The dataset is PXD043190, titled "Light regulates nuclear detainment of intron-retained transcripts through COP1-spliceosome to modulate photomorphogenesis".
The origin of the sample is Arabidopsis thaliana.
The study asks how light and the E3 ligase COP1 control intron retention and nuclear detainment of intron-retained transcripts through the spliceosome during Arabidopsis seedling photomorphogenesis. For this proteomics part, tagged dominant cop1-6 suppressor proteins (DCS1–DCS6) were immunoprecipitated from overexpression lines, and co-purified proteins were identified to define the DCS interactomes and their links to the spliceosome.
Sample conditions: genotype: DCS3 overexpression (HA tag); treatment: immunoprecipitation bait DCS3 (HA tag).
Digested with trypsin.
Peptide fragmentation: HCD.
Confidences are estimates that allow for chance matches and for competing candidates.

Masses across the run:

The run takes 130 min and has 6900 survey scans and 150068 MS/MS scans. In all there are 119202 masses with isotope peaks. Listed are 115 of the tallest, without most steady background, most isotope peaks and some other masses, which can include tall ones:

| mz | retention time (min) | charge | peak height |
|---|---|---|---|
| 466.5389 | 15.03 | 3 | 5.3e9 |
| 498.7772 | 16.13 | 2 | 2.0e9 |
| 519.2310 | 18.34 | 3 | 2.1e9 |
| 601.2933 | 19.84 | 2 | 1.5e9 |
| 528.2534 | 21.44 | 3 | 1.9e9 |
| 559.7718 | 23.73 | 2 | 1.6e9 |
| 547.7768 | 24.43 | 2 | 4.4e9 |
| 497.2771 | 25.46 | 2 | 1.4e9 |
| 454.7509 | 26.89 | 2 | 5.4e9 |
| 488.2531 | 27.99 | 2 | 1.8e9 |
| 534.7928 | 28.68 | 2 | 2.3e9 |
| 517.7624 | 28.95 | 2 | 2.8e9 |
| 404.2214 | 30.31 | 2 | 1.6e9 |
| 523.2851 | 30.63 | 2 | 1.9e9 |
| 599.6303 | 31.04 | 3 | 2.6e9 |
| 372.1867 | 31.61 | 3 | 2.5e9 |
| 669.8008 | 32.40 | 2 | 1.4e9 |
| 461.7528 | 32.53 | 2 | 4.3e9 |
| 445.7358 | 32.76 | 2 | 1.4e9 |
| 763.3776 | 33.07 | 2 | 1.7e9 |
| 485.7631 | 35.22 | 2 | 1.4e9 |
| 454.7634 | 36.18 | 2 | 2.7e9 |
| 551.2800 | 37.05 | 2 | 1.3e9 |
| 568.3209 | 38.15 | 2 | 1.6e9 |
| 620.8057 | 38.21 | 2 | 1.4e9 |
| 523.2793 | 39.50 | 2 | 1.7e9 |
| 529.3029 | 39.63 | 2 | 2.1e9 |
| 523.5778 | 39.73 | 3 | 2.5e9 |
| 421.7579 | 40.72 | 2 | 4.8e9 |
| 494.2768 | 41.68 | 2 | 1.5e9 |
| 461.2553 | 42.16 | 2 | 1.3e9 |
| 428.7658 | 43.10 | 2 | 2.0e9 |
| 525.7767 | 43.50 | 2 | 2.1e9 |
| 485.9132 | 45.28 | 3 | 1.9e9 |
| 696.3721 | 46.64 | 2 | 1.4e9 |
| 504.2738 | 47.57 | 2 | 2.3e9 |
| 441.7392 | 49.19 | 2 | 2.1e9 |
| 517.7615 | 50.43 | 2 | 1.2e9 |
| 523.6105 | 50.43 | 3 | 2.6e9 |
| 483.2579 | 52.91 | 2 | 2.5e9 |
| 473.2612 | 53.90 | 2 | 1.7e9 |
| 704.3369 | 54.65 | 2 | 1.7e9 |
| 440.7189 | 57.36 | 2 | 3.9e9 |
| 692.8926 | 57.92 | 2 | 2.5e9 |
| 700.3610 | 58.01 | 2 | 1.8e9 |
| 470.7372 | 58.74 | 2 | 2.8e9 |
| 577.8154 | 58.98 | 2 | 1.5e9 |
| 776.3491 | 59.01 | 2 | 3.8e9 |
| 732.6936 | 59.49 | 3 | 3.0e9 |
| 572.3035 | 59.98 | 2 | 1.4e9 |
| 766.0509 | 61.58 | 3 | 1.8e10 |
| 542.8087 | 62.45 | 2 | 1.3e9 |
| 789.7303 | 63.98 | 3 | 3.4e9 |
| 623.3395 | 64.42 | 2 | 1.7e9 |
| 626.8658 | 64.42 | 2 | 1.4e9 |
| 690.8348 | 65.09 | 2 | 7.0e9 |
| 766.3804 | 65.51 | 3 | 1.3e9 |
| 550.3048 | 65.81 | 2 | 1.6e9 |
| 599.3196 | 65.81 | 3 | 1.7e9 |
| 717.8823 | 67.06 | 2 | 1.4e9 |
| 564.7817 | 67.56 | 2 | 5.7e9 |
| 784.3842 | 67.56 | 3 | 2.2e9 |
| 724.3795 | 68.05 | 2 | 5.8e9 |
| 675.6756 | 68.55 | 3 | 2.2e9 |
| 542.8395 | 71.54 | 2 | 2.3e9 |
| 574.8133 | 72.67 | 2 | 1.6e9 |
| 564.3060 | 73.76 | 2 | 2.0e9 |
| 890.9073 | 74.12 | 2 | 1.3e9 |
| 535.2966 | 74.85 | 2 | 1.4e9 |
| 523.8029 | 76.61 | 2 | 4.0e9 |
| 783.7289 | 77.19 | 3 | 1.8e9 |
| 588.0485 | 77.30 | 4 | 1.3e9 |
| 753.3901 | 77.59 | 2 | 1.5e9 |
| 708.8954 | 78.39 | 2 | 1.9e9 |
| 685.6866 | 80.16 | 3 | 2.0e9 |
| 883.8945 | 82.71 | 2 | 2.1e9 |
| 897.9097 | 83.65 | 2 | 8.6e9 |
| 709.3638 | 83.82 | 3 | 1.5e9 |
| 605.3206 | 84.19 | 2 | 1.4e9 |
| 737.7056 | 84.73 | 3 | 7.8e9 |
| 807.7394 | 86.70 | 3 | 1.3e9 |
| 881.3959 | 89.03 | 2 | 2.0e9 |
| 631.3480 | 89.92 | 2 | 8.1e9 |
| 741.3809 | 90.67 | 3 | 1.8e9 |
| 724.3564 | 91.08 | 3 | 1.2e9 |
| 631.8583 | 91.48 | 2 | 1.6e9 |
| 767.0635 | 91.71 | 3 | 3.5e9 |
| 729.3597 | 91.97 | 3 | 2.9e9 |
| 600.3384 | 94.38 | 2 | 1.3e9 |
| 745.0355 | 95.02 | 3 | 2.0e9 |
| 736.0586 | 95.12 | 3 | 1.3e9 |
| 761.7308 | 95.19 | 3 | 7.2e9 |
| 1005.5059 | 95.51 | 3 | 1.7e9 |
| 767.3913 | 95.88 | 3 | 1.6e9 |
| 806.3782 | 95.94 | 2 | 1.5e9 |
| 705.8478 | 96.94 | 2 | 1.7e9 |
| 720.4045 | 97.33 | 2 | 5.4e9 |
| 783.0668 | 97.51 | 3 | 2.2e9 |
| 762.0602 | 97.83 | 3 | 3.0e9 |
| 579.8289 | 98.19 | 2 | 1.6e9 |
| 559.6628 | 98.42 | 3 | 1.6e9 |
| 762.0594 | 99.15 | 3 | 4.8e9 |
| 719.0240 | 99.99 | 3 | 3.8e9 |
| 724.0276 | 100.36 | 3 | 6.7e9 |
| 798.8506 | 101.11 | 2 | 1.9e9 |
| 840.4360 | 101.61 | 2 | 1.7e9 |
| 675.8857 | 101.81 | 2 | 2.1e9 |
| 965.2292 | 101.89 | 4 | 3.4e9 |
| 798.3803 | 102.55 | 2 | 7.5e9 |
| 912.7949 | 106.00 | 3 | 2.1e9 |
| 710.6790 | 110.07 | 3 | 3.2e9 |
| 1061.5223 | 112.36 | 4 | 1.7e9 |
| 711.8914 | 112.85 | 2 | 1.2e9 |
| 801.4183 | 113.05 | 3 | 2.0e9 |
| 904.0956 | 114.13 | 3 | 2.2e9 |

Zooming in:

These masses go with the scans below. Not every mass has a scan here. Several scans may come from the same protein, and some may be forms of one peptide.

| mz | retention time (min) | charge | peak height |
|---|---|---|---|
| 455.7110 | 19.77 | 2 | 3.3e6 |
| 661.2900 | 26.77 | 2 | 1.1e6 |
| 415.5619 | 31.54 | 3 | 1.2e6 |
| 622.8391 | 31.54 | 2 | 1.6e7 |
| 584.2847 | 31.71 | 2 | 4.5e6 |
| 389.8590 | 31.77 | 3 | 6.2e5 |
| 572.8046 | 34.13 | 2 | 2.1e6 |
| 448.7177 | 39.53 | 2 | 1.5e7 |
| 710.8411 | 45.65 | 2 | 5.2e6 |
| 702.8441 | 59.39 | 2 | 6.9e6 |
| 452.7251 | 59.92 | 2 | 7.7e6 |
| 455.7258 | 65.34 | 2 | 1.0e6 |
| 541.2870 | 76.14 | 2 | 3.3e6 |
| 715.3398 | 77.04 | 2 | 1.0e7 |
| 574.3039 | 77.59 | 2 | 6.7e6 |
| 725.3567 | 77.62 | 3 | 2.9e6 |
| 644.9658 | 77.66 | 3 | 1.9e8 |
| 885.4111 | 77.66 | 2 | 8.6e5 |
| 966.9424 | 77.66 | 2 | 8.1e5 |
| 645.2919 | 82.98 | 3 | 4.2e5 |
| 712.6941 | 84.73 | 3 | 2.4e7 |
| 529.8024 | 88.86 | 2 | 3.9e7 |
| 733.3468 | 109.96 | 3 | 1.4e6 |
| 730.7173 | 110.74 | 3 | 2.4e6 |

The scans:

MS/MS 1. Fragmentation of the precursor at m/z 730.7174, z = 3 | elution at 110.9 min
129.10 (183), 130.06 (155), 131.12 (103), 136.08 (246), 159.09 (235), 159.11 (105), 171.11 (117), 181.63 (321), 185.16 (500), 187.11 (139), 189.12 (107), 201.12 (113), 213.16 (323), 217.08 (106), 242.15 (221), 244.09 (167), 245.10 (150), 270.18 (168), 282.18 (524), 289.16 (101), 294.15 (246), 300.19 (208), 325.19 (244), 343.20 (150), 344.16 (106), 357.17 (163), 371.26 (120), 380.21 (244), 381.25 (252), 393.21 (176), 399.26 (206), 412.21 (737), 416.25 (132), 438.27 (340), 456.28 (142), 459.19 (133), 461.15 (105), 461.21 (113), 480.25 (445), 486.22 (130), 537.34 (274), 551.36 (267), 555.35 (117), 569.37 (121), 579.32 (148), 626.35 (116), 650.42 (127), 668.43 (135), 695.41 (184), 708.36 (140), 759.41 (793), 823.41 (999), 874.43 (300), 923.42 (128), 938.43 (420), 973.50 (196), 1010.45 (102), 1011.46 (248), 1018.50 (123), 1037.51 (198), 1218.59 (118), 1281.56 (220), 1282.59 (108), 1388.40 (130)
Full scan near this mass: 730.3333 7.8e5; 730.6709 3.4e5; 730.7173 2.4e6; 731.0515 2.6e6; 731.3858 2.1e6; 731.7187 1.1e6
Hits: {"VLSVVGILQDEVDPM[Oxidation]VSVM[Oxidation]K": 0.99}
From: 26S proteasome regulatory subunit 4 homolog A (RPT2A, Q9SZD4) (or a close relative)
What each peak is: 129.10 = y1-H2O, 159.11 = internal SV-CO, 171.11 = internal GI, 185.16 = a2, 187.11 = internal SV, 201.12 = internal LS, 213.16 = b2, 242.15 = internal LQ, 244.09 = internal QD, 270.18 = internal VGI, 282.18 = b3-H2O, 294.15 = y2, 300.19 = b3, 343.20 = internal SVVG, 344.16 = internal PM[Oxidation]V, 357.17 = internal LQD, 380.21 = y7-CH4SO 2+, 381.25 = b4-H2O, 393.21 = y3, 399.26 = b4, 412.21 = y7 2+, 459.19 = internal VDPM[Oxidation], 480.25 = y4, 486.22 = internal LQDE, 537.34 = b6-H2O, 555.35 = b6, 579.32 = y5, 650.42 = b7-H2O, 668.43 = b7, 759.41 = y7-CH4SO, 823.41 = y7, 874.43 = y8-CH4SO, 938.43 = y8, 973.50 = y9-CH4SO, 1037.51 = y9, 1281.56 = y11

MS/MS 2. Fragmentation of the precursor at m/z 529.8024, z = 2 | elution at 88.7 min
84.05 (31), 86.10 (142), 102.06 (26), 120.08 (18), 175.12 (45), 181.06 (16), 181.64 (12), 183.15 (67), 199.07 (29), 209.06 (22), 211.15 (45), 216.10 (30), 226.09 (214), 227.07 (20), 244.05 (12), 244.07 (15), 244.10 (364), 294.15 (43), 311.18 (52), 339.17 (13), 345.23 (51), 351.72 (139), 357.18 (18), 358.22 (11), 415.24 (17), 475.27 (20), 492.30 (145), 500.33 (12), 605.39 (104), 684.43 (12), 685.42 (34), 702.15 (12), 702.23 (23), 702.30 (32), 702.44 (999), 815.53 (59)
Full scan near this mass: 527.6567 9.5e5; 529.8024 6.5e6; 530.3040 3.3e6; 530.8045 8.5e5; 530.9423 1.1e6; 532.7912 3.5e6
Hits: {"ENIPLFGIR": 0.99}
From: YCF37 (AXX17_At2g19300, A0A178VUP0)
What each peak is: 84.05 = imm(E-H2O), 86.10 = imm(L/I), 102.06 = a1, 120.08 = imm(F), 175.12 = y1, 183.15 = internal IP-CO, 211.15 = internal IP, 216.10 = a2, 226.09 = b2-H2O, 227.07 = b2-NH3, 244.10 = b2, 339.17 = b3-H2O, 345.23 = y3, 351.72 = y6 2+, 357.18 = b3, 358.22 = internal PLF, 415.24 = internal PLFG, 475.27 = y4-NH3, 492.30 = y4, 605.39 = y5, 685.42 = y6-NH3, 702.44 = y6, 815.53 = y7

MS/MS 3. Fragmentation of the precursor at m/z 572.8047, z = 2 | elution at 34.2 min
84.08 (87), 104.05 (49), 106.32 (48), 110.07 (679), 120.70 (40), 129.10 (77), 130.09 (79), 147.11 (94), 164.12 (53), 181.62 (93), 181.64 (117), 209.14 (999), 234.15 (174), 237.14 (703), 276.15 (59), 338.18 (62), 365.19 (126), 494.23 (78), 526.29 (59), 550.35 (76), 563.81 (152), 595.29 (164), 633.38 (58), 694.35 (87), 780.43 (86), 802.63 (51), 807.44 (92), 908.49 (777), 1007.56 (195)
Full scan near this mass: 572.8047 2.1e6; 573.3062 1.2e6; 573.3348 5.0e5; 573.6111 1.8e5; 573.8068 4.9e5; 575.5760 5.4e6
Hits: {"HVTLVTEMSK": 0.99}
From: Vacuolar protein sorting-associated protein 45 homolog (VPS45, O49048)
What each peak is: 84.08 = imm(K-NH3), 104.05 = imm(M), 110.07 = imm(H), 129.10 = y1-H2O, 130.09 = y1-NH3, 147.11 = y1, 209.14 = a2, 234.15 = y2, 237.14 = b2, 338.18 = b3, 365.19 = y3, 494.23 = y4, 550.35 = b5, 563.81 = precursor-H2O 2+, 595.29 = y5, 633.38 = b6-H2O, 694.35 = y6, 780.43 = b7, 807.44 = y7, 908.49 = y8, 1007.56 = y9

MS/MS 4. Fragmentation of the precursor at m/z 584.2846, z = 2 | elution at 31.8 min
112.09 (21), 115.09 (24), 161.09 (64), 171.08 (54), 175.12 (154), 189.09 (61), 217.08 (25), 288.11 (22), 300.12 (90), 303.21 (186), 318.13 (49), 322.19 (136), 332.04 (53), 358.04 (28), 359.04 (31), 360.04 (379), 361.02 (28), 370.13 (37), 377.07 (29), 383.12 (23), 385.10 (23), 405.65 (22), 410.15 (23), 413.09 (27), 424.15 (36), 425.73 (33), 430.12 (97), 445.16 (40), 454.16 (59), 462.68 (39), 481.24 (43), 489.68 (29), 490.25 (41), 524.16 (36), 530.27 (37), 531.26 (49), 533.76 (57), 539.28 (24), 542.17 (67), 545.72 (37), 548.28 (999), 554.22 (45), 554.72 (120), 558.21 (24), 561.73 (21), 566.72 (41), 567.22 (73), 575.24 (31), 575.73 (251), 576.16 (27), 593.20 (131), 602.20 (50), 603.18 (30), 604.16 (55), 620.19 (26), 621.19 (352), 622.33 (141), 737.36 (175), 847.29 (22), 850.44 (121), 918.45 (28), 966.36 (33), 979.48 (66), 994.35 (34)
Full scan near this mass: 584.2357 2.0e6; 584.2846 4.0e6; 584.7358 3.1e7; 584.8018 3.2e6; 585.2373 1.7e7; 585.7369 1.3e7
Hits: {"TSELDGFDKR": 0.99}
From: Phosphatidylinositol 3,4,5-trisphosphate 3-phosphatase and protein-tyrosine-phosphatase PTEN2A (PTEN2A, Q9LT75)
What each peak is: 112.09 = imm(R-NH3), 161.09 = a2, 171.08 = b2-H2O, 175.12 = y1, 189.09 = b2, 217.08 = internal SE, 300.12 = b3-H2O, 303.21 = y2, 318.13 = b3, 425.73 = y7 2+, 481.24 = y8-H2O 2+, 490.25 = y8 2+, 533.76 = y9 2+, 548.28 = y4-NH3, 622.33 = y5, 737.36 = y6, 850.44 = y7, 979.48 = y8

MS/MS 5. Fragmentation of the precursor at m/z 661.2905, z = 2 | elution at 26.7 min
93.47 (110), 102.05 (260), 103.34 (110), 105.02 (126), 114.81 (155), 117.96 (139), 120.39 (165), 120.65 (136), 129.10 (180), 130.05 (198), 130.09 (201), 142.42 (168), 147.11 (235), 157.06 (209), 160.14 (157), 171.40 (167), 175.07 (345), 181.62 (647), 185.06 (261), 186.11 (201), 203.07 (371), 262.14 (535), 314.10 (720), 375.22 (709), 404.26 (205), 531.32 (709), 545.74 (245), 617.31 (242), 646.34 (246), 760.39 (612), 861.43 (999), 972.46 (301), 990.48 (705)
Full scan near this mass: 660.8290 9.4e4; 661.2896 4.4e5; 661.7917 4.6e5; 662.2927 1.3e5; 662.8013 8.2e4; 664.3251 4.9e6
Hits: {"DSEETNDGVLDK": 0.99}
From: At5g02890 (At5g02890, Q9LYZ6)
What each peak is: 102.05 = imm(E), 130.09 = y1-NH3, 147.11 = y1, 175.07 = a2, 185.06 = b2-H2O, 203.07 = b2, 262.14 = y2, 314.10 = b3-H2O, 375.22 = y3, 531.32 = y5, 646.34 = y6, 760.39 = y7, 861.43 = y8, 972.46 = y9-H2O, 990.48 = y9

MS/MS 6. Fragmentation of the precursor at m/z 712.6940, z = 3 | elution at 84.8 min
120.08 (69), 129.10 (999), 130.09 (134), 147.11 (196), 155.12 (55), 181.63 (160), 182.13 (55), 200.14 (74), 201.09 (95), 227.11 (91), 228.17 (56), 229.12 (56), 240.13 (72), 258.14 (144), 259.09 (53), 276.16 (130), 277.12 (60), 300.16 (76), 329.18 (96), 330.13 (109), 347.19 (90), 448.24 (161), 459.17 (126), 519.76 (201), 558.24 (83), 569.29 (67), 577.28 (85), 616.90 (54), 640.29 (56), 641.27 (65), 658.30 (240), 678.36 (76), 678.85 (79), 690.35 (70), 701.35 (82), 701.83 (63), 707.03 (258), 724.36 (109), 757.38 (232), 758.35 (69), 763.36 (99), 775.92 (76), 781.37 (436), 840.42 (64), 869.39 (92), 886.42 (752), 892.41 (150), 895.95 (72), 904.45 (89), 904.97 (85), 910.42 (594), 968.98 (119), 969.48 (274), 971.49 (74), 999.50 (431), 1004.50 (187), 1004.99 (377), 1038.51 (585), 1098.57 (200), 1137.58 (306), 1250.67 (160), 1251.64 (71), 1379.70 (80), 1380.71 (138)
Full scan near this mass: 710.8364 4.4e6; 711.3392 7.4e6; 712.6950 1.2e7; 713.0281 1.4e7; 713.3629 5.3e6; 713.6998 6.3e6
Hits: {"KAEEEAVEIVKEGFETAEK": 0.99}
From: YCF37 (AXX17_At2g19300, A0A178VUP0)
What each peak is: 120.08 = imm(F), 129.10 = y1-H2O, 130.09 = y1-NH3, 147.11 = y1, 182.13 = b2-H2O, 200.14 = b2, 201.09 = internal AE, 228.17 = internal VK, 229.12 = internal VE, 258.14 = y2-H2O, 276.16 = y2, 277.12 = internal FE, 300.16 = internal EAV, 329.18 = b3, 330.13 = internal AEE, 347.19 = y3, 448.24 = y4, 459.17 = internal AEEE, 519.76 = y9 2+, 569.29 = y10 2+, 577.28 = y5, 640.29 = b6-H2O, 641.27 = b6-NH3, 658.30 = b6, 678.36 = b12 2+, 678.85 = b12 2+ isotope, 690.35 = y12 2+, 707.03 = precursor-NH3 3+, 724.36 = y6, 757.38 = b7, 763.36 = y7-H2O, 781.37 = y7, 869.39 = b8-NH3, 886.42 = b8, 892.41 = y8-H2O, 895.95 = y16-NH3 2+, 904.45 = y16 2+, 910.42 = y8, 968.98 = y17 2+, 969.48 = y17 2+ isotope, 999.50 = b9, 1004.50 = y18 2+, 1004.99 = y18 2+ isotope, 1038.51 = y9, 1098.57 = b10, 1137.58 = y10, 1250.67 = y11, 1379.70 = y12

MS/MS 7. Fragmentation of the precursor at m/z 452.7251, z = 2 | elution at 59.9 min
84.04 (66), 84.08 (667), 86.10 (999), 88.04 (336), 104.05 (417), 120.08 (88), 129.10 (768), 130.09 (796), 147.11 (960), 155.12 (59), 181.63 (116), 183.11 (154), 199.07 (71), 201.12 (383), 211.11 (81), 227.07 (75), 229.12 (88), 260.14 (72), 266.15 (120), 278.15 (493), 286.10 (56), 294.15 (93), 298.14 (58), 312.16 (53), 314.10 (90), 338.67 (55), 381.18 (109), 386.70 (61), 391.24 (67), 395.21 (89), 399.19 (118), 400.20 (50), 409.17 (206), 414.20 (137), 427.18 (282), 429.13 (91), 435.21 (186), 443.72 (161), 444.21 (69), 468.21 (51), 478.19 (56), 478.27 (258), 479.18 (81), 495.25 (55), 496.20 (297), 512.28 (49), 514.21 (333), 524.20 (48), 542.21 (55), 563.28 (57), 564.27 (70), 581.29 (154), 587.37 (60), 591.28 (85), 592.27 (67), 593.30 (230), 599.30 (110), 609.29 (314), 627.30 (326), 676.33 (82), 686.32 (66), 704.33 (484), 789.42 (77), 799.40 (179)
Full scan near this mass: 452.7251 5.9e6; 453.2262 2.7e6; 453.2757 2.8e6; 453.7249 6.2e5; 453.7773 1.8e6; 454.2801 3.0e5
Hits: {"DLT[Dehydrated]DSLMK": 0.85, "none of these": 0.15}
From: Actin-7 (ACT7, P53492)
What each peak is: 84.08 = imm(K-NH3), 86.10 = imm(L/I), 88.04 = a1, 104.05 = imm(M), 129.10 = y1-H2O, 130.09 = y1-NH3, 147.11 = y1, 199.07 = internal T[Dehydrated]D, 201.12 = a2, 211.11 = b2-H2O, 229.12 = b2, 260.14 = y2-H2O, 278.15 = y2, 286.10 = internal T[Dehydrated]DS, 294.15 = b3-H2O, 312.16 = b3, 338.67 = y6 2+, 386.70 = y7-NH3 2+, 391.24 = y3, 395.21 = y7 2+, 399.19 = a4, 409.17 = b4-H2O, 427.18 = b4, 443.72 = precursor-H2O 2+, 444.21 = precursor-NH3 2+, 478.27 = y4, 496.20 = b5-H2O, 514.21 = b5, 593.30 = y5, 599.30 = a6, 609.29 = b6-H2O, 627.30 = b6, 676.33 = y6, 789.42 = y7

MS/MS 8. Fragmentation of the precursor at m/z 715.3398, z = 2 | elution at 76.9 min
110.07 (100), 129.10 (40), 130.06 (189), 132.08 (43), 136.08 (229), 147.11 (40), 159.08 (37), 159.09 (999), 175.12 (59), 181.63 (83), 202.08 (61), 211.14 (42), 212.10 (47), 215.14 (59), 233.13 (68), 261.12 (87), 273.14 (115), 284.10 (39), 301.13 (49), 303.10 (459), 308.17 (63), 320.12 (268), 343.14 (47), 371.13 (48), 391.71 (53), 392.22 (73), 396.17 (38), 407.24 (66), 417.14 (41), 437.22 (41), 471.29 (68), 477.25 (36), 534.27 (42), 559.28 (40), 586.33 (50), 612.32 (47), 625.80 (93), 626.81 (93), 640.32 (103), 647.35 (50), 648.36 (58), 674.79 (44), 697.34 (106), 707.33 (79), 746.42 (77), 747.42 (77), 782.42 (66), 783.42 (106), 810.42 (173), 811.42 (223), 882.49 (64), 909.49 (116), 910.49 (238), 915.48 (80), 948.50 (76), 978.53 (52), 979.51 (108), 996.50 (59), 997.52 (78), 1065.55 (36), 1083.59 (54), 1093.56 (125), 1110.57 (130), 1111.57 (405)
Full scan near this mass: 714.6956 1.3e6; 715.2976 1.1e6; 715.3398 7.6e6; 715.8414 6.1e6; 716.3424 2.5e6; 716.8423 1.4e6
Hits: {"YPIEHGIVSNWD": 0.99}
From: Actin-7 (ACT7, P53492) (or a close relative)
What each peak is: 110.07 = imm(H), 136.08 = imm(Y), 159.09 = imm(W), 233.13 = a2, 261.12 = b2, 308.17 = internal HGI, 320.12 = y2, 407.24 = internal HGIV, 417.14 = y3-NH3, 437.22 = internal IEHG, 477.25 = internal PIEH, 534.27 = internal PIEHG, 612.32 = a5, 640.32 = b5, 647.35 = internal PIEHGI, 697.34 = b6, 782.42 = a7, 810.42 = b7, 909.49 = b8, 1093.56 = b10-NH3, 1110.57 = b10

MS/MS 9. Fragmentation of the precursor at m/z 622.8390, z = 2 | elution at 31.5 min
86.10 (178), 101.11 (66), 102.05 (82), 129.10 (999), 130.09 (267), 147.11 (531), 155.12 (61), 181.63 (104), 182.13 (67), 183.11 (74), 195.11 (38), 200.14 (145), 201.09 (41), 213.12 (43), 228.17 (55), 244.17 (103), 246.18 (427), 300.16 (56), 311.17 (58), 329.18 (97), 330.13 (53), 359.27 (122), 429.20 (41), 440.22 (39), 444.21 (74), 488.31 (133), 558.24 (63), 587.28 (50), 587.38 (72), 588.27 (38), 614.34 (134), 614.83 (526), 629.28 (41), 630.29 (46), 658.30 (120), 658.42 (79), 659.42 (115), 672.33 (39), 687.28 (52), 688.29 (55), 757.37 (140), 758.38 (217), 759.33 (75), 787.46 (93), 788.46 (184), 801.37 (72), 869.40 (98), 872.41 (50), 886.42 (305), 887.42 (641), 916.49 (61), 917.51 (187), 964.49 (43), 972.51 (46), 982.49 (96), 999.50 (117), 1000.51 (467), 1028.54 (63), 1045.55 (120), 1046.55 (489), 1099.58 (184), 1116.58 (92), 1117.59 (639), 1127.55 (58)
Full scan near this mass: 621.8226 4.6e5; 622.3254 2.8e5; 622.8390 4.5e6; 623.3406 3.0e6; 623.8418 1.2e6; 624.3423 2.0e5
Against scan 6, the neutral mass is about 891.40 Da lighter. Recurring here: scan 6's b2, b3, b6, b7, b8, b9 and y1. Moved by the same mass: scan 6's y10 to 246.18 (y2 here), y11 to 359.27 (y3 here), y12 to 488.31 (y4 here).
Hits: {"KAEEEAVEIVK": 0.99}
From: YCF37 (AXX17_At2g19300, A0A178VUP0)
What each peak is: 86.10 = imm(L/I), 101.11 = a1, 102.05 = imm(E), 129.10 = y1-H2O, 130.09 = y1-NH3, 147.11 = y1, 182.13 = b2-H2O, 183.11 = b2-NH3, 200.14 = b2, 228.17 = y2-H2O, 246.18 = y2, 300.16 = internal EAV, 311.17 = b3-H2O, 329.18 = b3, 330.13 = internal AEE, 359.27 = y3, 429.20 = internal EEAV, 440.22 = b4-H2O, 488.31 = y4, 587.38 = y5, 614.34 = precursor-NH3 2+, 658.30 = b6, 658.42 = y6, 757.37 = b7, 787.46 = y7, 869.40 = b8-NH3, 886.42 = b8, 916.49 = y8, 982.49 = b9-NH3, 999.50 = b9, 1045.55 = y9, 1116.58 = y10

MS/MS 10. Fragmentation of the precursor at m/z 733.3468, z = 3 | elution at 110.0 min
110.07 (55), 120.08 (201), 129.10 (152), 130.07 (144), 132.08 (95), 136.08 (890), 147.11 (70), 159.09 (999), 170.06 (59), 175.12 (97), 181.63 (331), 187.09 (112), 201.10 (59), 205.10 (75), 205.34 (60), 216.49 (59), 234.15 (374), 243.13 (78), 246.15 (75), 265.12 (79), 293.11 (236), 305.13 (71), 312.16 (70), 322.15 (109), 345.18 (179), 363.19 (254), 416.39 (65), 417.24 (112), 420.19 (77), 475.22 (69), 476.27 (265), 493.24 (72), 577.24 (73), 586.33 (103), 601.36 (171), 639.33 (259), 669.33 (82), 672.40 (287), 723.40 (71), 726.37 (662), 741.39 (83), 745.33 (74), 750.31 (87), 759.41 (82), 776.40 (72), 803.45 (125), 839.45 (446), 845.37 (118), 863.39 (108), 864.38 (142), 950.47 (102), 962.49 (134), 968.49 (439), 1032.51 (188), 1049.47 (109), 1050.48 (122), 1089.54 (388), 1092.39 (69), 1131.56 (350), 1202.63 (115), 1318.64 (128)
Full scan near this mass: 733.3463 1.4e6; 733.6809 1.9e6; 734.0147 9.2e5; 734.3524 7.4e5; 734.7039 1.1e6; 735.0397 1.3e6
Hits: {"FGNTSSSSLWYELSYIESK": 0.99}
From: 3-ketoacyl-CoA synthase 6 (CUT1, Q9XF43)
What each peak is: 120.08 = imm(F), 129.10 = y1-H2O, 136.08 = imm(Y), 147.11 = y1, 159.09 = imm(W), 187.09 = b2-H2O, 205.10 = b2, 234.15 = y2, 243.13 = internal EL, 265.12 = internal YE-CO, 293.11 = internal YE, 345.18 = y3-H2O, 363.19 = y3, 420.19 = b4, 476.27 = y4, 639.33 = y5, 726.37 = y6, 750.31 = b8-H2O, 839.45 = y7, 863.39 = b9-H2O, 864.38 = b9-NH3, 968.49 = y8, 1049.47 = b10-H2O, 1050.48 = b10-H2O isotope, 1131.56 = y9

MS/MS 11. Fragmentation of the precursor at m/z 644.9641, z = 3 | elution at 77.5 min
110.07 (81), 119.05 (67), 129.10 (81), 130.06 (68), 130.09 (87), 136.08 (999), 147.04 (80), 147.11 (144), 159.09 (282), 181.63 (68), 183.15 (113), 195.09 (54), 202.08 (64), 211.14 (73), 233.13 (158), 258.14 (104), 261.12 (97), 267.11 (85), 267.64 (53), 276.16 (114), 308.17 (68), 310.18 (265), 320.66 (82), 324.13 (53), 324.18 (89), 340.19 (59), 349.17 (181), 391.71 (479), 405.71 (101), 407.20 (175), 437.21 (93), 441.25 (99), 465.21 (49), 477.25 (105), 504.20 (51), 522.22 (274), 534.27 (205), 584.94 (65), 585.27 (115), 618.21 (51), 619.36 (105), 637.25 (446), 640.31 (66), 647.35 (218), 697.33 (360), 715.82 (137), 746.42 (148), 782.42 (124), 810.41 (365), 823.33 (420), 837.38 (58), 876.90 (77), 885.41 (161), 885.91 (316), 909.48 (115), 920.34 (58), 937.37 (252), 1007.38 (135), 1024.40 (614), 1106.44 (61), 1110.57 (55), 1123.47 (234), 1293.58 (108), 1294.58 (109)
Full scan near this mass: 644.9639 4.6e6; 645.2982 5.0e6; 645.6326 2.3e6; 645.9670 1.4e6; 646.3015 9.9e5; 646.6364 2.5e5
Compared with scan 8, the neutral mass is about 503.21 Da heavier. The peaks in common include scan 8's b2, b5, b6, b7, b8 and b10. Shifted by that mass: that scan's y2 to 823.33 (y6 here).
Hits: {"YPIEHGIVSNWDDMEK": 0.99}
From: Actin-7 (ACT7, P53492) (or a close relative)
What each peak is: 110.07 = imm(H), 129.10 = y1-H2O, 130.09 = y1-NH3, 136.08 = imm(Y), 147.11 = y1, 159.09 = imm(W), 183.15 = internal PI-CO, 195.09 = internal HG, 202.08 = internal SN, 211.14 = internal PI, 233.13 = a2, 258.14 = y2-H2O, 261.12 = b2, 267.11 = internal EH, 276.16 = y2, 308.17 = internal HGI, 320.66 = b5 2+, 324.13 = internal EHG, 340.19 = internal PIE, 349.17 = b6 2+, 405.71 = b7 2+, 407.20 = y3, 437.21 = internal IEHG, 477.25 = internal PIEH, 522.22 = y4, 534.27 = internal PIEHG, 637.25 = y5, 640.31 = b5, 647.35 = internal PIEHGI, 697.33 = b6, 715.82 = y12 2+, 782.42 = a7, 810.41 = b7, 823.33 = y6, 876.90 = y15-NH3 2+, 885.41 = y15 2+, 885.91 = y15 2+ isotope, 909.48 = b8, 920.34 = y7-NH3, 937.37 = y7, 1007.38 = y8-NH3, 1024.40 = y8, 1106.44 = y9-NH3, 1110.57 = b10, 1123.47 = y9, 1293.58 = y11, 1294.58 = y11 isotope

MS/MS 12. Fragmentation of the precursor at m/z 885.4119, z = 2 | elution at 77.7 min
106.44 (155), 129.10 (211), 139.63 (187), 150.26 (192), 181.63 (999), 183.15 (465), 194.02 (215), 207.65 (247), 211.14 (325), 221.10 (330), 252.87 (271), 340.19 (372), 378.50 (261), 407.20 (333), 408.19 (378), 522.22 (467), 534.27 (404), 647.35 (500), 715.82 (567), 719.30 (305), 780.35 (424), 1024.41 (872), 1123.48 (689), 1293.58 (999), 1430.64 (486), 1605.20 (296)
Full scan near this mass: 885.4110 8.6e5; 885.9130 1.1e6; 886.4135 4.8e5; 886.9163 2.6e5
Compared with scan 11, the neutral mass is about 163.06 Da lighter. The two peak together, so the shorter may have broken off the longer in the ion source. Shared peaks include that scan's y3, y4, y8, y9, y11 and y12 2+. Moved by the same mass: that scan's b6 to 534.27 (b5 here), b7 to 647.35 (b6 here).
Hits: {"PIEHGIVSNWDDMEK": 0.99}
From: Actin-7 (ACT7, P53492) (or a close relative)
What each peak is: 129.10 = y1-H2O, 183.15 = a2, 211.14 = b2, 340.19 = b3, 407.20 = y3, 522.22 = y4, 534.27 = b5, 647.35 = b6, 715.82 = y12 2+, 780.35 = y13 2+, 1024.41 = y8, 1123.48 = y9, 1293.58 = y11, 1430.64 = y12

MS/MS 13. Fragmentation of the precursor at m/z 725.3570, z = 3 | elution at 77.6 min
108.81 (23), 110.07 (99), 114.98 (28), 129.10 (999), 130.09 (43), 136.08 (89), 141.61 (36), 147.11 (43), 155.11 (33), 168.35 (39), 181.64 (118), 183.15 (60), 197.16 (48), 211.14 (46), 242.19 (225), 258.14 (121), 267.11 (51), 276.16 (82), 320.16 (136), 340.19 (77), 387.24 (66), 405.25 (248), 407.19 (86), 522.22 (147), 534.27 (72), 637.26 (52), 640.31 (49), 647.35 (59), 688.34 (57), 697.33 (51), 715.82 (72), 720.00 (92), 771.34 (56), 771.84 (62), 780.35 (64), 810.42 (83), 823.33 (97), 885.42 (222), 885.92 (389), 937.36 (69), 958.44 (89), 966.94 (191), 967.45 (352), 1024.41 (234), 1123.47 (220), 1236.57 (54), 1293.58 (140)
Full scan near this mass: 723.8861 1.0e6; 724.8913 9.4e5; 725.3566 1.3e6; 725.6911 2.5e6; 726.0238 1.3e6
Relative to scan 11, the neutral mass is about 241.18 Da heavier. Shared peaks include scan 11's y5, y6, y7, y8, y9, y11, y12 2+ and y15 2+.
Hits: {"LKYPIEHGIVSNWDDMEK": 0.99}
From: Actin-7 (ACT7, P53492) (or a close relative)
What each peak is: 110.07 = imm(H), 129.10 = y1-H2O, 130.09 = y1-NH3, 136.08 = imm(Y), 147.11 = y1, 183.15 = internal PI-CO, 211.14 = internal PI, 242.19 = b2, 258.14 = y2-H2O, 267.11 = internal EH, 276.16 = y2, 340.19 = internal PIE, 387.24 = b3-H2O, 405.25 = b3, 407.19 = y3, 522.22 = y4, 534.27 = internal PIEHG, 637.26 = y5, 647.35 = internal PIEHGI, 715.82 = y12 2+, 771.34 = y13-H2O 2+, 771.84 = y13-NH3 2+, 780.35 = y13 2+, 823.33 = y6, 885.42 = y15 2+, 885.92 = y15 2+ isotope, 937.36 = y7, 958.44 = y16-NH3 2+, 966.94 = y16 2+, 967.45 = y16 2+ isotope, 1024.41 = y8, 1123.47 = y9, 1236.57 = y10, 1293.58 = y11

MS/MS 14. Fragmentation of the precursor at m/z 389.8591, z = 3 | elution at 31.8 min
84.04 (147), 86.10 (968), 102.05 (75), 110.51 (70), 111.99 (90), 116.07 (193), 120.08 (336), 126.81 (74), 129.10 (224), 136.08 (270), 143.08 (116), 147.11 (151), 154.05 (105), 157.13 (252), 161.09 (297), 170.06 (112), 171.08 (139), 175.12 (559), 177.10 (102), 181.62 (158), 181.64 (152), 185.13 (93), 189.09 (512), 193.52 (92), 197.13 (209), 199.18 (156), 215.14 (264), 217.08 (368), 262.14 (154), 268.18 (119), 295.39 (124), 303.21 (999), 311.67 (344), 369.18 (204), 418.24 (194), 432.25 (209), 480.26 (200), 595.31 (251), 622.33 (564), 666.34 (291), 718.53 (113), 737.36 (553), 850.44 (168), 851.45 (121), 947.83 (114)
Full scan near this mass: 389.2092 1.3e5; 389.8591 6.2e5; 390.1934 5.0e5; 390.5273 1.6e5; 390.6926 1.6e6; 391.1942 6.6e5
Same neutral mass as scan 4, in a different charge state and at about the same time. The peaks in common include scan 4's b2, y1, y2, y5, y6 and y7.
Hits: {"TSELDGFDKR": 0.99}
From: Phosphatidylinositol 3,4,5-trisphosphate 3-phosphatase and protein-tyrosine-phosphatase PTEN2A (PTEN2A, Q9LT75)
What each peak is: 84.04 = imm(E-H2O), 86.10 = imm(L/I), 102.05 = imm(E), 120.08 = imm(F), 161.09 = a2, 171.08 = b2-H2O, 175.12 = y1, 189.09 = b2, 217.08 = internal SE, 303.21 = y2, 311.67 = y5 2+, 369.18 = y6 2+, 418.24 = y3, 622.33 = y5, 737.36 = y6, 850.44 = y7

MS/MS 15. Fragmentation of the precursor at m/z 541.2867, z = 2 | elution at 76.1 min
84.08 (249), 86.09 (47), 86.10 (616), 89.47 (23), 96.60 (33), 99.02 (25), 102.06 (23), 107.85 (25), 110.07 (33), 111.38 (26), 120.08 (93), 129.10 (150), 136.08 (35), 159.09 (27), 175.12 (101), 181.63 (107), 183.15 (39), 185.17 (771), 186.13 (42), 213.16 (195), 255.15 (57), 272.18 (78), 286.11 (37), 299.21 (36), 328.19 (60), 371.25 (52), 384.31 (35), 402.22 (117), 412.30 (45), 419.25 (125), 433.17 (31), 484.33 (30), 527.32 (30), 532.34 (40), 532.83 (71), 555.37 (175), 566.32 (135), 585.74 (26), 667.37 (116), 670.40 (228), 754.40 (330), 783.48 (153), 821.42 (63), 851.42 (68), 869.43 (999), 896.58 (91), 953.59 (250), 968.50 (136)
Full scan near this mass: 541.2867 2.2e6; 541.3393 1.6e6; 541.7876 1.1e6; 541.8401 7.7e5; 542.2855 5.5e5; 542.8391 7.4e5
Hits: {"LVDSTFPFR": 0.98}
From: S-adenosyl-L-methionine-dependent methyltransferases superfamily protein (At1g55450, F4I0B5)
What each peak is: 86.10 = imm(L/I), 120.08 = imm(F), 175.12 = y1, 185.17 = a2, 213.16 = b2, 328.19 = b3, 402.22 = y3-NH3, 419.25 = y3, 566.32 = y4, 667.37 = y5, 754.40 = y6, 851.42 = y7-H2O, 869.43 = y7, 968.50 = y8
Likely also present: KGLLDAIVPR/2 at m/z 541.34, with 186.13 = b2, 272.18 = y2, 299.21 = b3, 371.25 = y3, 412.30 = b4, 484.33 = y4, 527.32 = b5, 555.37 = y5, 670.40 = y6, 783.48 = y7, 953.59 = y9

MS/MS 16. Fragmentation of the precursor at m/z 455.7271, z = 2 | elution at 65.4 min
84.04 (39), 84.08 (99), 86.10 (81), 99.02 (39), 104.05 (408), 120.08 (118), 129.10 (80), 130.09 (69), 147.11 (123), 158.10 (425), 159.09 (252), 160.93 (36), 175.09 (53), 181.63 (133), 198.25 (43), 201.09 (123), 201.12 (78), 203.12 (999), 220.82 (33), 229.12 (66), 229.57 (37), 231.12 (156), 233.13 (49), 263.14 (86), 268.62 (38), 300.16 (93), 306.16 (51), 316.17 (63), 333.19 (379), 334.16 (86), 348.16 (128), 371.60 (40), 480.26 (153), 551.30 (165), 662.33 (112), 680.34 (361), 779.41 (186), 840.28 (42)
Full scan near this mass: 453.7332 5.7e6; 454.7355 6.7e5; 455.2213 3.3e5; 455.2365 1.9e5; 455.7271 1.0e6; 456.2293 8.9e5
Hits: {"MVEAFWK": 0.99}
From: Homoserine kinase (AT9943_LOCUS6936, A0A7G2E8Y2)
What each peak is: 84.04 = imm(E-H2O), 84.08 = imm(K-NH3), 104.05 = imm(M), 120.08 = imm(F), 129.10 = y1-H2O, 130.09 = y1-NH3, 147.11 = y1, 159.09 = imm(W), 201.09 = internal EA, 201.12 = internal VE-CO, 203.12 = a2, 229.12 = internal VE, 231.12 = b2, 300.16 = internal VEA, 306.16 = internal FW-CO, 316.17 = y2-NH3, 333.19 = y2, 334.16 = internal FW, 348.16 = internal EAF, 480.26 = y3, 551.30 = y4, 662.33 = y5-H2O, 680.34 = y5, 779.41 = y6

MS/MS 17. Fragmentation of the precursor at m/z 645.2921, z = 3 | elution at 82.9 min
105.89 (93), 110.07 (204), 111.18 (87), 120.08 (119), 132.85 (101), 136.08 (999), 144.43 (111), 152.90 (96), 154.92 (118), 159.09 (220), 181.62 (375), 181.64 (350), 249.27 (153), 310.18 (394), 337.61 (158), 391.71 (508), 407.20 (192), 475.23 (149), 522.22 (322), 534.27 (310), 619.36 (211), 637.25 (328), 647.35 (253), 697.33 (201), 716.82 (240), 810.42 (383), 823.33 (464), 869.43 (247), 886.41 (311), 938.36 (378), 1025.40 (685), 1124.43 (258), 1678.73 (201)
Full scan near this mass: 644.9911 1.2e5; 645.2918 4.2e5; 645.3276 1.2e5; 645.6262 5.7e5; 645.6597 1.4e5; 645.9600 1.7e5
Against scan 11, the neutral mass is about 0.98 Da heavier. Recurring here: scan 11's b6, b7, y3, y4, y5 and y6. Moved by the same mass: that scan's y7 to 938.36, y8 to 1025.40, y9 to 1124.43.
Hits: {"YPIEHGIVSN[Deamidated]WDDMEK": 0.99}
From: Actin-7 (ACT7, P53492) (or a close relative)
What each peak is: 110.07 = imm(H), 136.08 = imm(Y), 159.09 = imm(W), 407.20 = y3, 522.22 = y4, 534.27 = internal PIEHG, 637.25 = y5, 647.35 = internal PIEHGI, 697.33 = b6, 810.42 = b7, 823.33 = y6, 938.36 = y7, 1025.40 = y8, 1124.43 = y9

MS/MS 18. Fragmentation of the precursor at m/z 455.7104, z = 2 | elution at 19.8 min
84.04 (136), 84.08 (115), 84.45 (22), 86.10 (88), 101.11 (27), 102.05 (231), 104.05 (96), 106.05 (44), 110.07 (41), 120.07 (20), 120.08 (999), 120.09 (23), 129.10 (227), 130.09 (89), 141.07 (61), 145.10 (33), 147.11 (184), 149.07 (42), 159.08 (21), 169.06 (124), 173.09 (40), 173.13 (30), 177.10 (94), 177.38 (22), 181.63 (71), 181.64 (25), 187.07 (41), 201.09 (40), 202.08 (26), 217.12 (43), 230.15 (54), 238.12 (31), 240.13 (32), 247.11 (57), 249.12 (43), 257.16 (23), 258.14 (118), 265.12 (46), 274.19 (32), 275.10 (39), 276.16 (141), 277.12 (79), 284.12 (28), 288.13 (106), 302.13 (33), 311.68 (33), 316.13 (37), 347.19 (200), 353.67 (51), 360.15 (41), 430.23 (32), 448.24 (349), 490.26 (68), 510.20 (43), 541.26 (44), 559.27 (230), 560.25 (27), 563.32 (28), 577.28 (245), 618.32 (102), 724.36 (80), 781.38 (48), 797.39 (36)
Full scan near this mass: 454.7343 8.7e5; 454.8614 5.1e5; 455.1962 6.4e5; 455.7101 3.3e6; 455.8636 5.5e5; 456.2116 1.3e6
Compared with scan 6, this peptide measures about 1225.65 Da lighter. Shared peaks include that scan's y1, y2, y3, y4, y5, y6 and y7.
Hits: {"EGFETAEK": 0.99}
From: YCF37 (AXX17_At2g19300, A0A178VUP0)
What each peak is: 84.04 = imm(E-H2O), 84.08 = imm(K-NH3), 101.11 = imm(K), 102.05 = a1, 120.08 = imm(F), 129.10 = y1-H2O, 130.09 = y1-NH3, 145.10 = internal TA-CO, 147.11 = y1, 159.08 = a2, 169.06 = b2-H2O, 173.09 = internal TA, 187.07 = b2, 201.09 = internal AE, 249.12 = internal FE-CO, 258.14 = y2-H2O, 276.16 = y2, 277.12 = internal FE, 284.12 = internal ETA-H2O, 302.13 = internal ETA, 316.13 = b3-H2O, 347.19 = y3, 353.67 = y6-H2O 2+, 430.23 = y4-H2O, 448.24 = y4, 559.27 = y5-H2O, 560.25 = y5-NH3, 577.28 = y5, 724.36 = y6, 781.38 = y7

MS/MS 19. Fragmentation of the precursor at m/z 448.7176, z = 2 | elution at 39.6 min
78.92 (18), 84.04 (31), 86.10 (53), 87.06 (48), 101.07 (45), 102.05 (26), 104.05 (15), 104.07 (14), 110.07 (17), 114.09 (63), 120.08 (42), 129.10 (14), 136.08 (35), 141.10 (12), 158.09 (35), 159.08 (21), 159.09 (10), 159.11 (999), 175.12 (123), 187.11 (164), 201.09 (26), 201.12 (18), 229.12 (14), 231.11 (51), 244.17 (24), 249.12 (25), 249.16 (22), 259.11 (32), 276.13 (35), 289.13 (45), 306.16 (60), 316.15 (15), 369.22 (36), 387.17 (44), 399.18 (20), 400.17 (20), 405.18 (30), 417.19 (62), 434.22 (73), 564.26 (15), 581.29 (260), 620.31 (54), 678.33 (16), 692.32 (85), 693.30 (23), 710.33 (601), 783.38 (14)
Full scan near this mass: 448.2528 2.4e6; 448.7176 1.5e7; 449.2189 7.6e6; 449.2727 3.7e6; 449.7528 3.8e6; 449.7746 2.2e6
Hits: {"SVEFQMR": 0.99}
From: 3-ketoacyl-CoA synthase 6 (CUT1, Q9XF43) (or a close relative)
What each peak is: 84.04 = imm(E-H2O), 101.07 = imm(Q), 102.05 = imm(E), 104.05 = imm(M), 120.08 = imm(F), 158.09 = y1-NH3, 159.11 = a2, 175.12 = y1, 187.11 = b2, 201.12 = internal VE-CO, 229.12 = internal VE, 276.13 = internal FQ, 289.13 = y2-NH3, 306.16 = y2, 316.15 = b3, 387.17 = internal EFQ-H2O, 405.18 = internal EFQ, 417.19 = y3-NH3, 434.22 = y3, 564.26 = y4-NH3, 581.29 = y4, 692.32 = y5-H2O, 693.30 = y5-NH3, 710.33 = y5

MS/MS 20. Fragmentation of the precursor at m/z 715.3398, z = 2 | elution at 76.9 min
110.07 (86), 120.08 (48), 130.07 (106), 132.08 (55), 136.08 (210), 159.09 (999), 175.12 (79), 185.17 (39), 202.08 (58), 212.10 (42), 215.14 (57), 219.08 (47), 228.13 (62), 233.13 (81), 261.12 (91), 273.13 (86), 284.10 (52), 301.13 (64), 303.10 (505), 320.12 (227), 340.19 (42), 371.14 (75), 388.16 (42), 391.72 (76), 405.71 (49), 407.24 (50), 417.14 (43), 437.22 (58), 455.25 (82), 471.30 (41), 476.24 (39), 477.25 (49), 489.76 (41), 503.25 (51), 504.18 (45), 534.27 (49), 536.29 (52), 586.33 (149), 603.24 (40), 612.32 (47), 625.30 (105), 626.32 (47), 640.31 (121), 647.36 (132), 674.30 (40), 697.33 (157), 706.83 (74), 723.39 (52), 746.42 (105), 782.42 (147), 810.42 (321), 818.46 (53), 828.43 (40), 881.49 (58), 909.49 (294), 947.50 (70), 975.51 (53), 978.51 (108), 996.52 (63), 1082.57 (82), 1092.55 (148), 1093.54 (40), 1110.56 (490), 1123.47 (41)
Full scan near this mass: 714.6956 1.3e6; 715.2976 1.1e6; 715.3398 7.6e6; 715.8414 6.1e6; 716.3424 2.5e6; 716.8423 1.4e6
The same precursor as scan 8 and at about the same time. Shared peaks include scan 8's b2, b5, b6, b7, b8, b10 and y2.
Hits: {"YPIEHGIVSNWD": 0.99}
From: Actin-7 (ACT7, P53492) (or a close relative)
What each peak is: 110.07 = imm(H), 136.08 = imm(Y), 159.09 = imm(W), 202.08 = internal SN, 233.13 = a2, 261.12 = b2, 273.13 = internal NW-CO, 301.13 = internal NW, 320.12 = y2, 340.19 = internal PIE, 388.16 = internal SNW, 405.71 = b7 2+, 407.24 = internal HGIV, 417.14 = y3-NH3, 437.22 = internal IEHG, 455.25 = b8 2+, 477.25 = internal PIEH, 489.76 = b9-H2O 2+, 503.25 = b4, 504.18 = y4-NH3, 534.27 = internal PIEHG, 603.24 = y5-NH3, 612.32 = a5, 625.30 = y11-NH3 2+, 640.31 = b5, 647.36 = internal PIEHGI, 697.33 = b6, 706.83 = precursor-NH3 2+, 782.42 = a7, 810.42 = b7, 881.49 = a8, 909.49 = b8, 978.51 = b9-H2O, 996.52 = b9, 1082.57 = a10, 1092.55 = b10-H2O, 1093.54 = b10-NH3, 1110.56 = b10

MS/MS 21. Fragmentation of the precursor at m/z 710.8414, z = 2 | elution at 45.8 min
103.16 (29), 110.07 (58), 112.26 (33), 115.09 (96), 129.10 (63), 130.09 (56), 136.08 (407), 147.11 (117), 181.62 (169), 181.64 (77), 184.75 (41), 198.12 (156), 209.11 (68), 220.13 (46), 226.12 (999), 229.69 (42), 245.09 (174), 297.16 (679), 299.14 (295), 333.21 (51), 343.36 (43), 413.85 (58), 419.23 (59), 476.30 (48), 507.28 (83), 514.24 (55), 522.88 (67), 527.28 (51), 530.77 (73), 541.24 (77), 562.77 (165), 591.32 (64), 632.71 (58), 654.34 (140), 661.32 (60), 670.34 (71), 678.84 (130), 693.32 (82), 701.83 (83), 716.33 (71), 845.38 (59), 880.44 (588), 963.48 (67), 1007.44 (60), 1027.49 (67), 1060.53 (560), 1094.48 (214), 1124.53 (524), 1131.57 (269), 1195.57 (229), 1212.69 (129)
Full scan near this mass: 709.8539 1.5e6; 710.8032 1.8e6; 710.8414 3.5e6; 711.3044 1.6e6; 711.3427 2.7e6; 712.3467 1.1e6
Hits: {"PQAPM[Oxidation]PEFSSSVK": 0.99}
From: 3-ketoacyl-CoA synthase 6 (CUT1, Q9XF43)
What each peak is: 129.10 = y1-H2O, 130.09 = y1-NH3, 147.11 = y1, 198.12 = a2, 226.12 = b2, 245.09 = internal PM[Oxidation], 297.16 = b3, 333.21 = y3, 507.28 = y5, 514.24 = y9 2+, 530.77 = y10-CH4SO 2+, 541.24 = b5, 562.77 = y10 2+, 654.34 = y6, 678.84 = precursor-CH4SO 2+, 880.44 = y8, 963.48 = y9-CH4SO, 1027.49 = y9, 1060.53 = y10-CH4SO, 1124.53 = y10, 1131.57 = y11-CH4SO, 1195.57 = y11

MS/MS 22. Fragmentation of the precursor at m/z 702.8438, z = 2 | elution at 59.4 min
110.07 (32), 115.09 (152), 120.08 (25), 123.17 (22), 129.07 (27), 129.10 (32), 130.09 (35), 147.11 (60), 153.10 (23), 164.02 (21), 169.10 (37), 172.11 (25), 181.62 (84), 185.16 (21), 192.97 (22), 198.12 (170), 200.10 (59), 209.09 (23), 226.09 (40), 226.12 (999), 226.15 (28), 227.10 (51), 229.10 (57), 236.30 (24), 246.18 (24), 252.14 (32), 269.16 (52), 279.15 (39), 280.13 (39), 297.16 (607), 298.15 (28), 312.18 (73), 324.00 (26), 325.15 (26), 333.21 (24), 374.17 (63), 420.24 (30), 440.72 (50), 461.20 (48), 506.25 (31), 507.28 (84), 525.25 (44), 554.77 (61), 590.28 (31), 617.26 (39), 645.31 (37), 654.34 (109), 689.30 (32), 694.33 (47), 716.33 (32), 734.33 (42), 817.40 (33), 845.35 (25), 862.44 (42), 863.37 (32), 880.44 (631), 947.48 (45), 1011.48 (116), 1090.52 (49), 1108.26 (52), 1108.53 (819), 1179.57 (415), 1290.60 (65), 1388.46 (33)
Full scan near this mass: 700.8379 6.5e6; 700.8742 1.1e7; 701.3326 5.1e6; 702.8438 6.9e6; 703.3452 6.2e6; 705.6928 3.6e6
Relative to scan 21, the neutral mass is about 16.00 Da lighter. Recurring here: that scan's b2, b3, y1, y3, y5, y6 and y8. Shifted by that mass, divided by the ion's charge: scan 21's b5 to 525.25, y9 to 1011.48, y9 2+ to 506.25, y10 to 1108.53, y10 2+ to 554.77.
Hits: {"PQAPMPEFSSSVK": 0.99}
From: 3-ketoacyl-CoA synthase 6 (CUT1, Q9XF43)
What each peak is: 120.08 = imm(F), 129.10 = y1-H2O, 130.09 = y1-NH3, 147.11 = y1, 169.10 = internal AP, 172.11 = internal QA-CO, 198.12 = a2, 200.10 = internal QA, 209.09 = b2-NH3, 226.12 = b2, 227.10 = internal PE, 229.10 = internal PM, 246.18 = y2, 269.16 = a3, 279.15 = b3-H2O, 280.13 = b3-NH3, 297.16 = b3, 333.21 = y3, 374.17 = internal PEF, 420.24 = y4, 440.72 = y8 2+, 461.20 = internal PEFS, 506.25 = y9 2+, 507.28 = y5, 525.25 = b5, 554.77 = y10 2+, 590.28 = y11 2+, 645.31 = y12-H2O 2+, 654.34 = y6, 689.30 = internal PMPEFS, 694.33 = precursor-NH3 2+, 862.44 = y8-H2O, 880.44 = y8, 1011.48 = y9, 1090.52 = y10-H2O, 1108.53 = y10, 1179.57 = y11, 1290.60 = y12-NH3

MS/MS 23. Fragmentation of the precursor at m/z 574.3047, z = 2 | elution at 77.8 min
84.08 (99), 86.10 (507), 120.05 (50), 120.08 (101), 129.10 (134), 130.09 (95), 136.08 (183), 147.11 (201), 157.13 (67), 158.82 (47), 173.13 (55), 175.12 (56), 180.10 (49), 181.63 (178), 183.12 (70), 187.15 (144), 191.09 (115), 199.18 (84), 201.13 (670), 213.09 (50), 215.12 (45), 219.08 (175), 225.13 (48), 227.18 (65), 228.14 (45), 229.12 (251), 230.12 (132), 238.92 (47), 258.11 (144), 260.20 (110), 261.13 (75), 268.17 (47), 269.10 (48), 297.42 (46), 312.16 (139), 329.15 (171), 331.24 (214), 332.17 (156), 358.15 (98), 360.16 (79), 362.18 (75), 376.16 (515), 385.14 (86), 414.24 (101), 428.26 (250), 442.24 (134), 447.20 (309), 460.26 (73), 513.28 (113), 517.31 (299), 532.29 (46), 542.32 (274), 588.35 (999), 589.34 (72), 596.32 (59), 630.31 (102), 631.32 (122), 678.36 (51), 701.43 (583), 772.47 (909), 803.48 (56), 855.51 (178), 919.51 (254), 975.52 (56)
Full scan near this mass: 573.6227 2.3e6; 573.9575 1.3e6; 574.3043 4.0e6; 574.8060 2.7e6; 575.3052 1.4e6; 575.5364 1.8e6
Hits: {"DLM[Oxidation]AIAGEALK": 0.99}
From: 3-ketoacyl-CoA synthase 6 (CUT1, Q9XF43) (or a close relative)
What each peak is: 84.08 = imm(K-NH3), 86.10 = imm(L/I), 129.10 = y1-H2O, 130.09 = y1-NH3, 147.11 = y1, 191.09 = internal M[Oxidation]A-CO, 201.13 = a2, 219.08 = internal M[Oxidation]A, 229.12 = b2, 258.11 = internal AGE, 260.20 = y2, 261.13 = internal LM[Oxidation], 312.16 = b3-CH4SO, 329.15 = internal AGEA, 331.24 = y3, 332.17 = internal LM[Oxidation]A, 358.15 = b3-H2O, 376.16 = b3, 428.26 = y9-CH4SO 2+, 447.20 = b4, 460.26 = y9 2+, 517.31 = y5, 542.32 = precursor-CH4SO 2+, 588.35 = y6, 631.32 = b6, 701.43 = y7, 772.47 = y8, 855.51 = y9-CH4SO, 919.51 = y9

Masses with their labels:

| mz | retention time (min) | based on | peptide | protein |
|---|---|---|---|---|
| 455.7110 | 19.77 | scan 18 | EGFETAEK | YCF37 (A0A178VUP0) |
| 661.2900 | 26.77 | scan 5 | DSEETNDGVLDK | At5g02890 (Q9LYZ6) |
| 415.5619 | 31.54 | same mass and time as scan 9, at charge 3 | KAEEEAVEIVK | YCF37 (A0A178VUP0) |
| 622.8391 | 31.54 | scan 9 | KAEEEAVEIVK | YCF37 (A0A178VUP0) |
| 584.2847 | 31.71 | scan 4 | TSELDGFDKR | PTEN2A |
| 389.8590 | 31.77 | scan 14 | TSELDGFDKR | PTEN2A |
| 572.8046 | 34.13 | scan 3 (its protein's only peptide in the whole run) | HVTLVTEMSK | VPS45 (rests on one peptide) |
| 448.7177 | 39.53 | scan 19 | SVEFQMR | CUT1 (or a close relative) |
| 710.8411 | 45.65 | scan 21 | PQAPM[Oxidation]PEFSSSVK | CUT1 |
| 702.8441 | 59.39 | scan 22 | PQAPMPEFSSSVK | CUT1 |
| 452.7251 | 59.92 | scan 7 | DLT[Dehydrated]DSLMK | ACT7 |
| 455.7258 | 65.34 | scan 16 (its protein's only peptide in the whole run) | MVEAFWK | Homoserine kinase (A0A7G2E8Y2) (rests on one peptide) |
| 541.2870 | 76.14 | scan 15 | LVDSTFPFR | S-adenosyl-L-methionine-dependent methyltransferases superfamily protein (F4I0B5) |
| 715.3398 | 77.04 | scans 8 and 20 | YPIEHGIVSNWD | ACT7 (or a close relative) |
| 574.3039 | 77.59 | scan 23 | DLM[Oxidation]AIAGEALK | CUT1 (or a close relative) |
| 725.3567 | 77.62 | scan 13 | LKYPIEHGIVSNWDDMEK | ACT7 (or a close relative) |
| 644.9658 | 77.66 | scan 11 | YPIEHGIVSNWDDMEK | ACT7 (or a close relative) |
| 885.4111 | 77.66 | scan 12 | PIEHGIVSNWDDMEK | ACT7 (or a close relative) |
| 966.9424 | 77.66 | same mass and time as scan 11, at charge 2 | YPIEHGIVSNWDDMEK | ACT7 (or a close relative) |
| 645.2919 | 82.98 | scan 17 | YPIEHGIVSN[Deamidated]WDDMEK | ACT7 (or a close relative) |
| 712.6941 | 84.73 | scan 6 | KAEEEAVEIVKEGFETAEK | YCF37 (A0A178VUP0) |
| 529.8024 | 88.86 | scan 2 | ENIPLFGIR | YCF37 (A0A178VUP0) |
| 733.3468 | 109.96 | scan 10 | FGNTSSSSLWYELSYIESK | CUT1 |
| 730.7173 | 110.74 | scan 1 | VLSVVGILQDEVDPM[Oxidation]VSVM[Oxidation]K | RPT2A (or a close relative) |

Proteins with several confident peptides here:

- Scans 2, 6, 9 and 18: 4 peptides of YCF37 (AXX17_At2g19300, A0A178VUP0). These scans cover residues 72-80 and 85-103 of its 167 residues.
- Scans 7, 8, 11, 12, 13, 17 and 20: 5 peptides of Actin-7 (ACT7, P53492). These scans cover residues 69-86 and 186-193 of its 377 residues. 4 of the peptides could also come from a close relative.
- Scans 10, 19, 21, 22 and 23: 4 peptides of 3-ketoacyl-CoA synthase 6 (CUT1, Q9XF43). These scans cover residues 2-14, 124-130, 332-342 and 423-441 of its 497 residues. 2 of the peptides could also come from a close relative.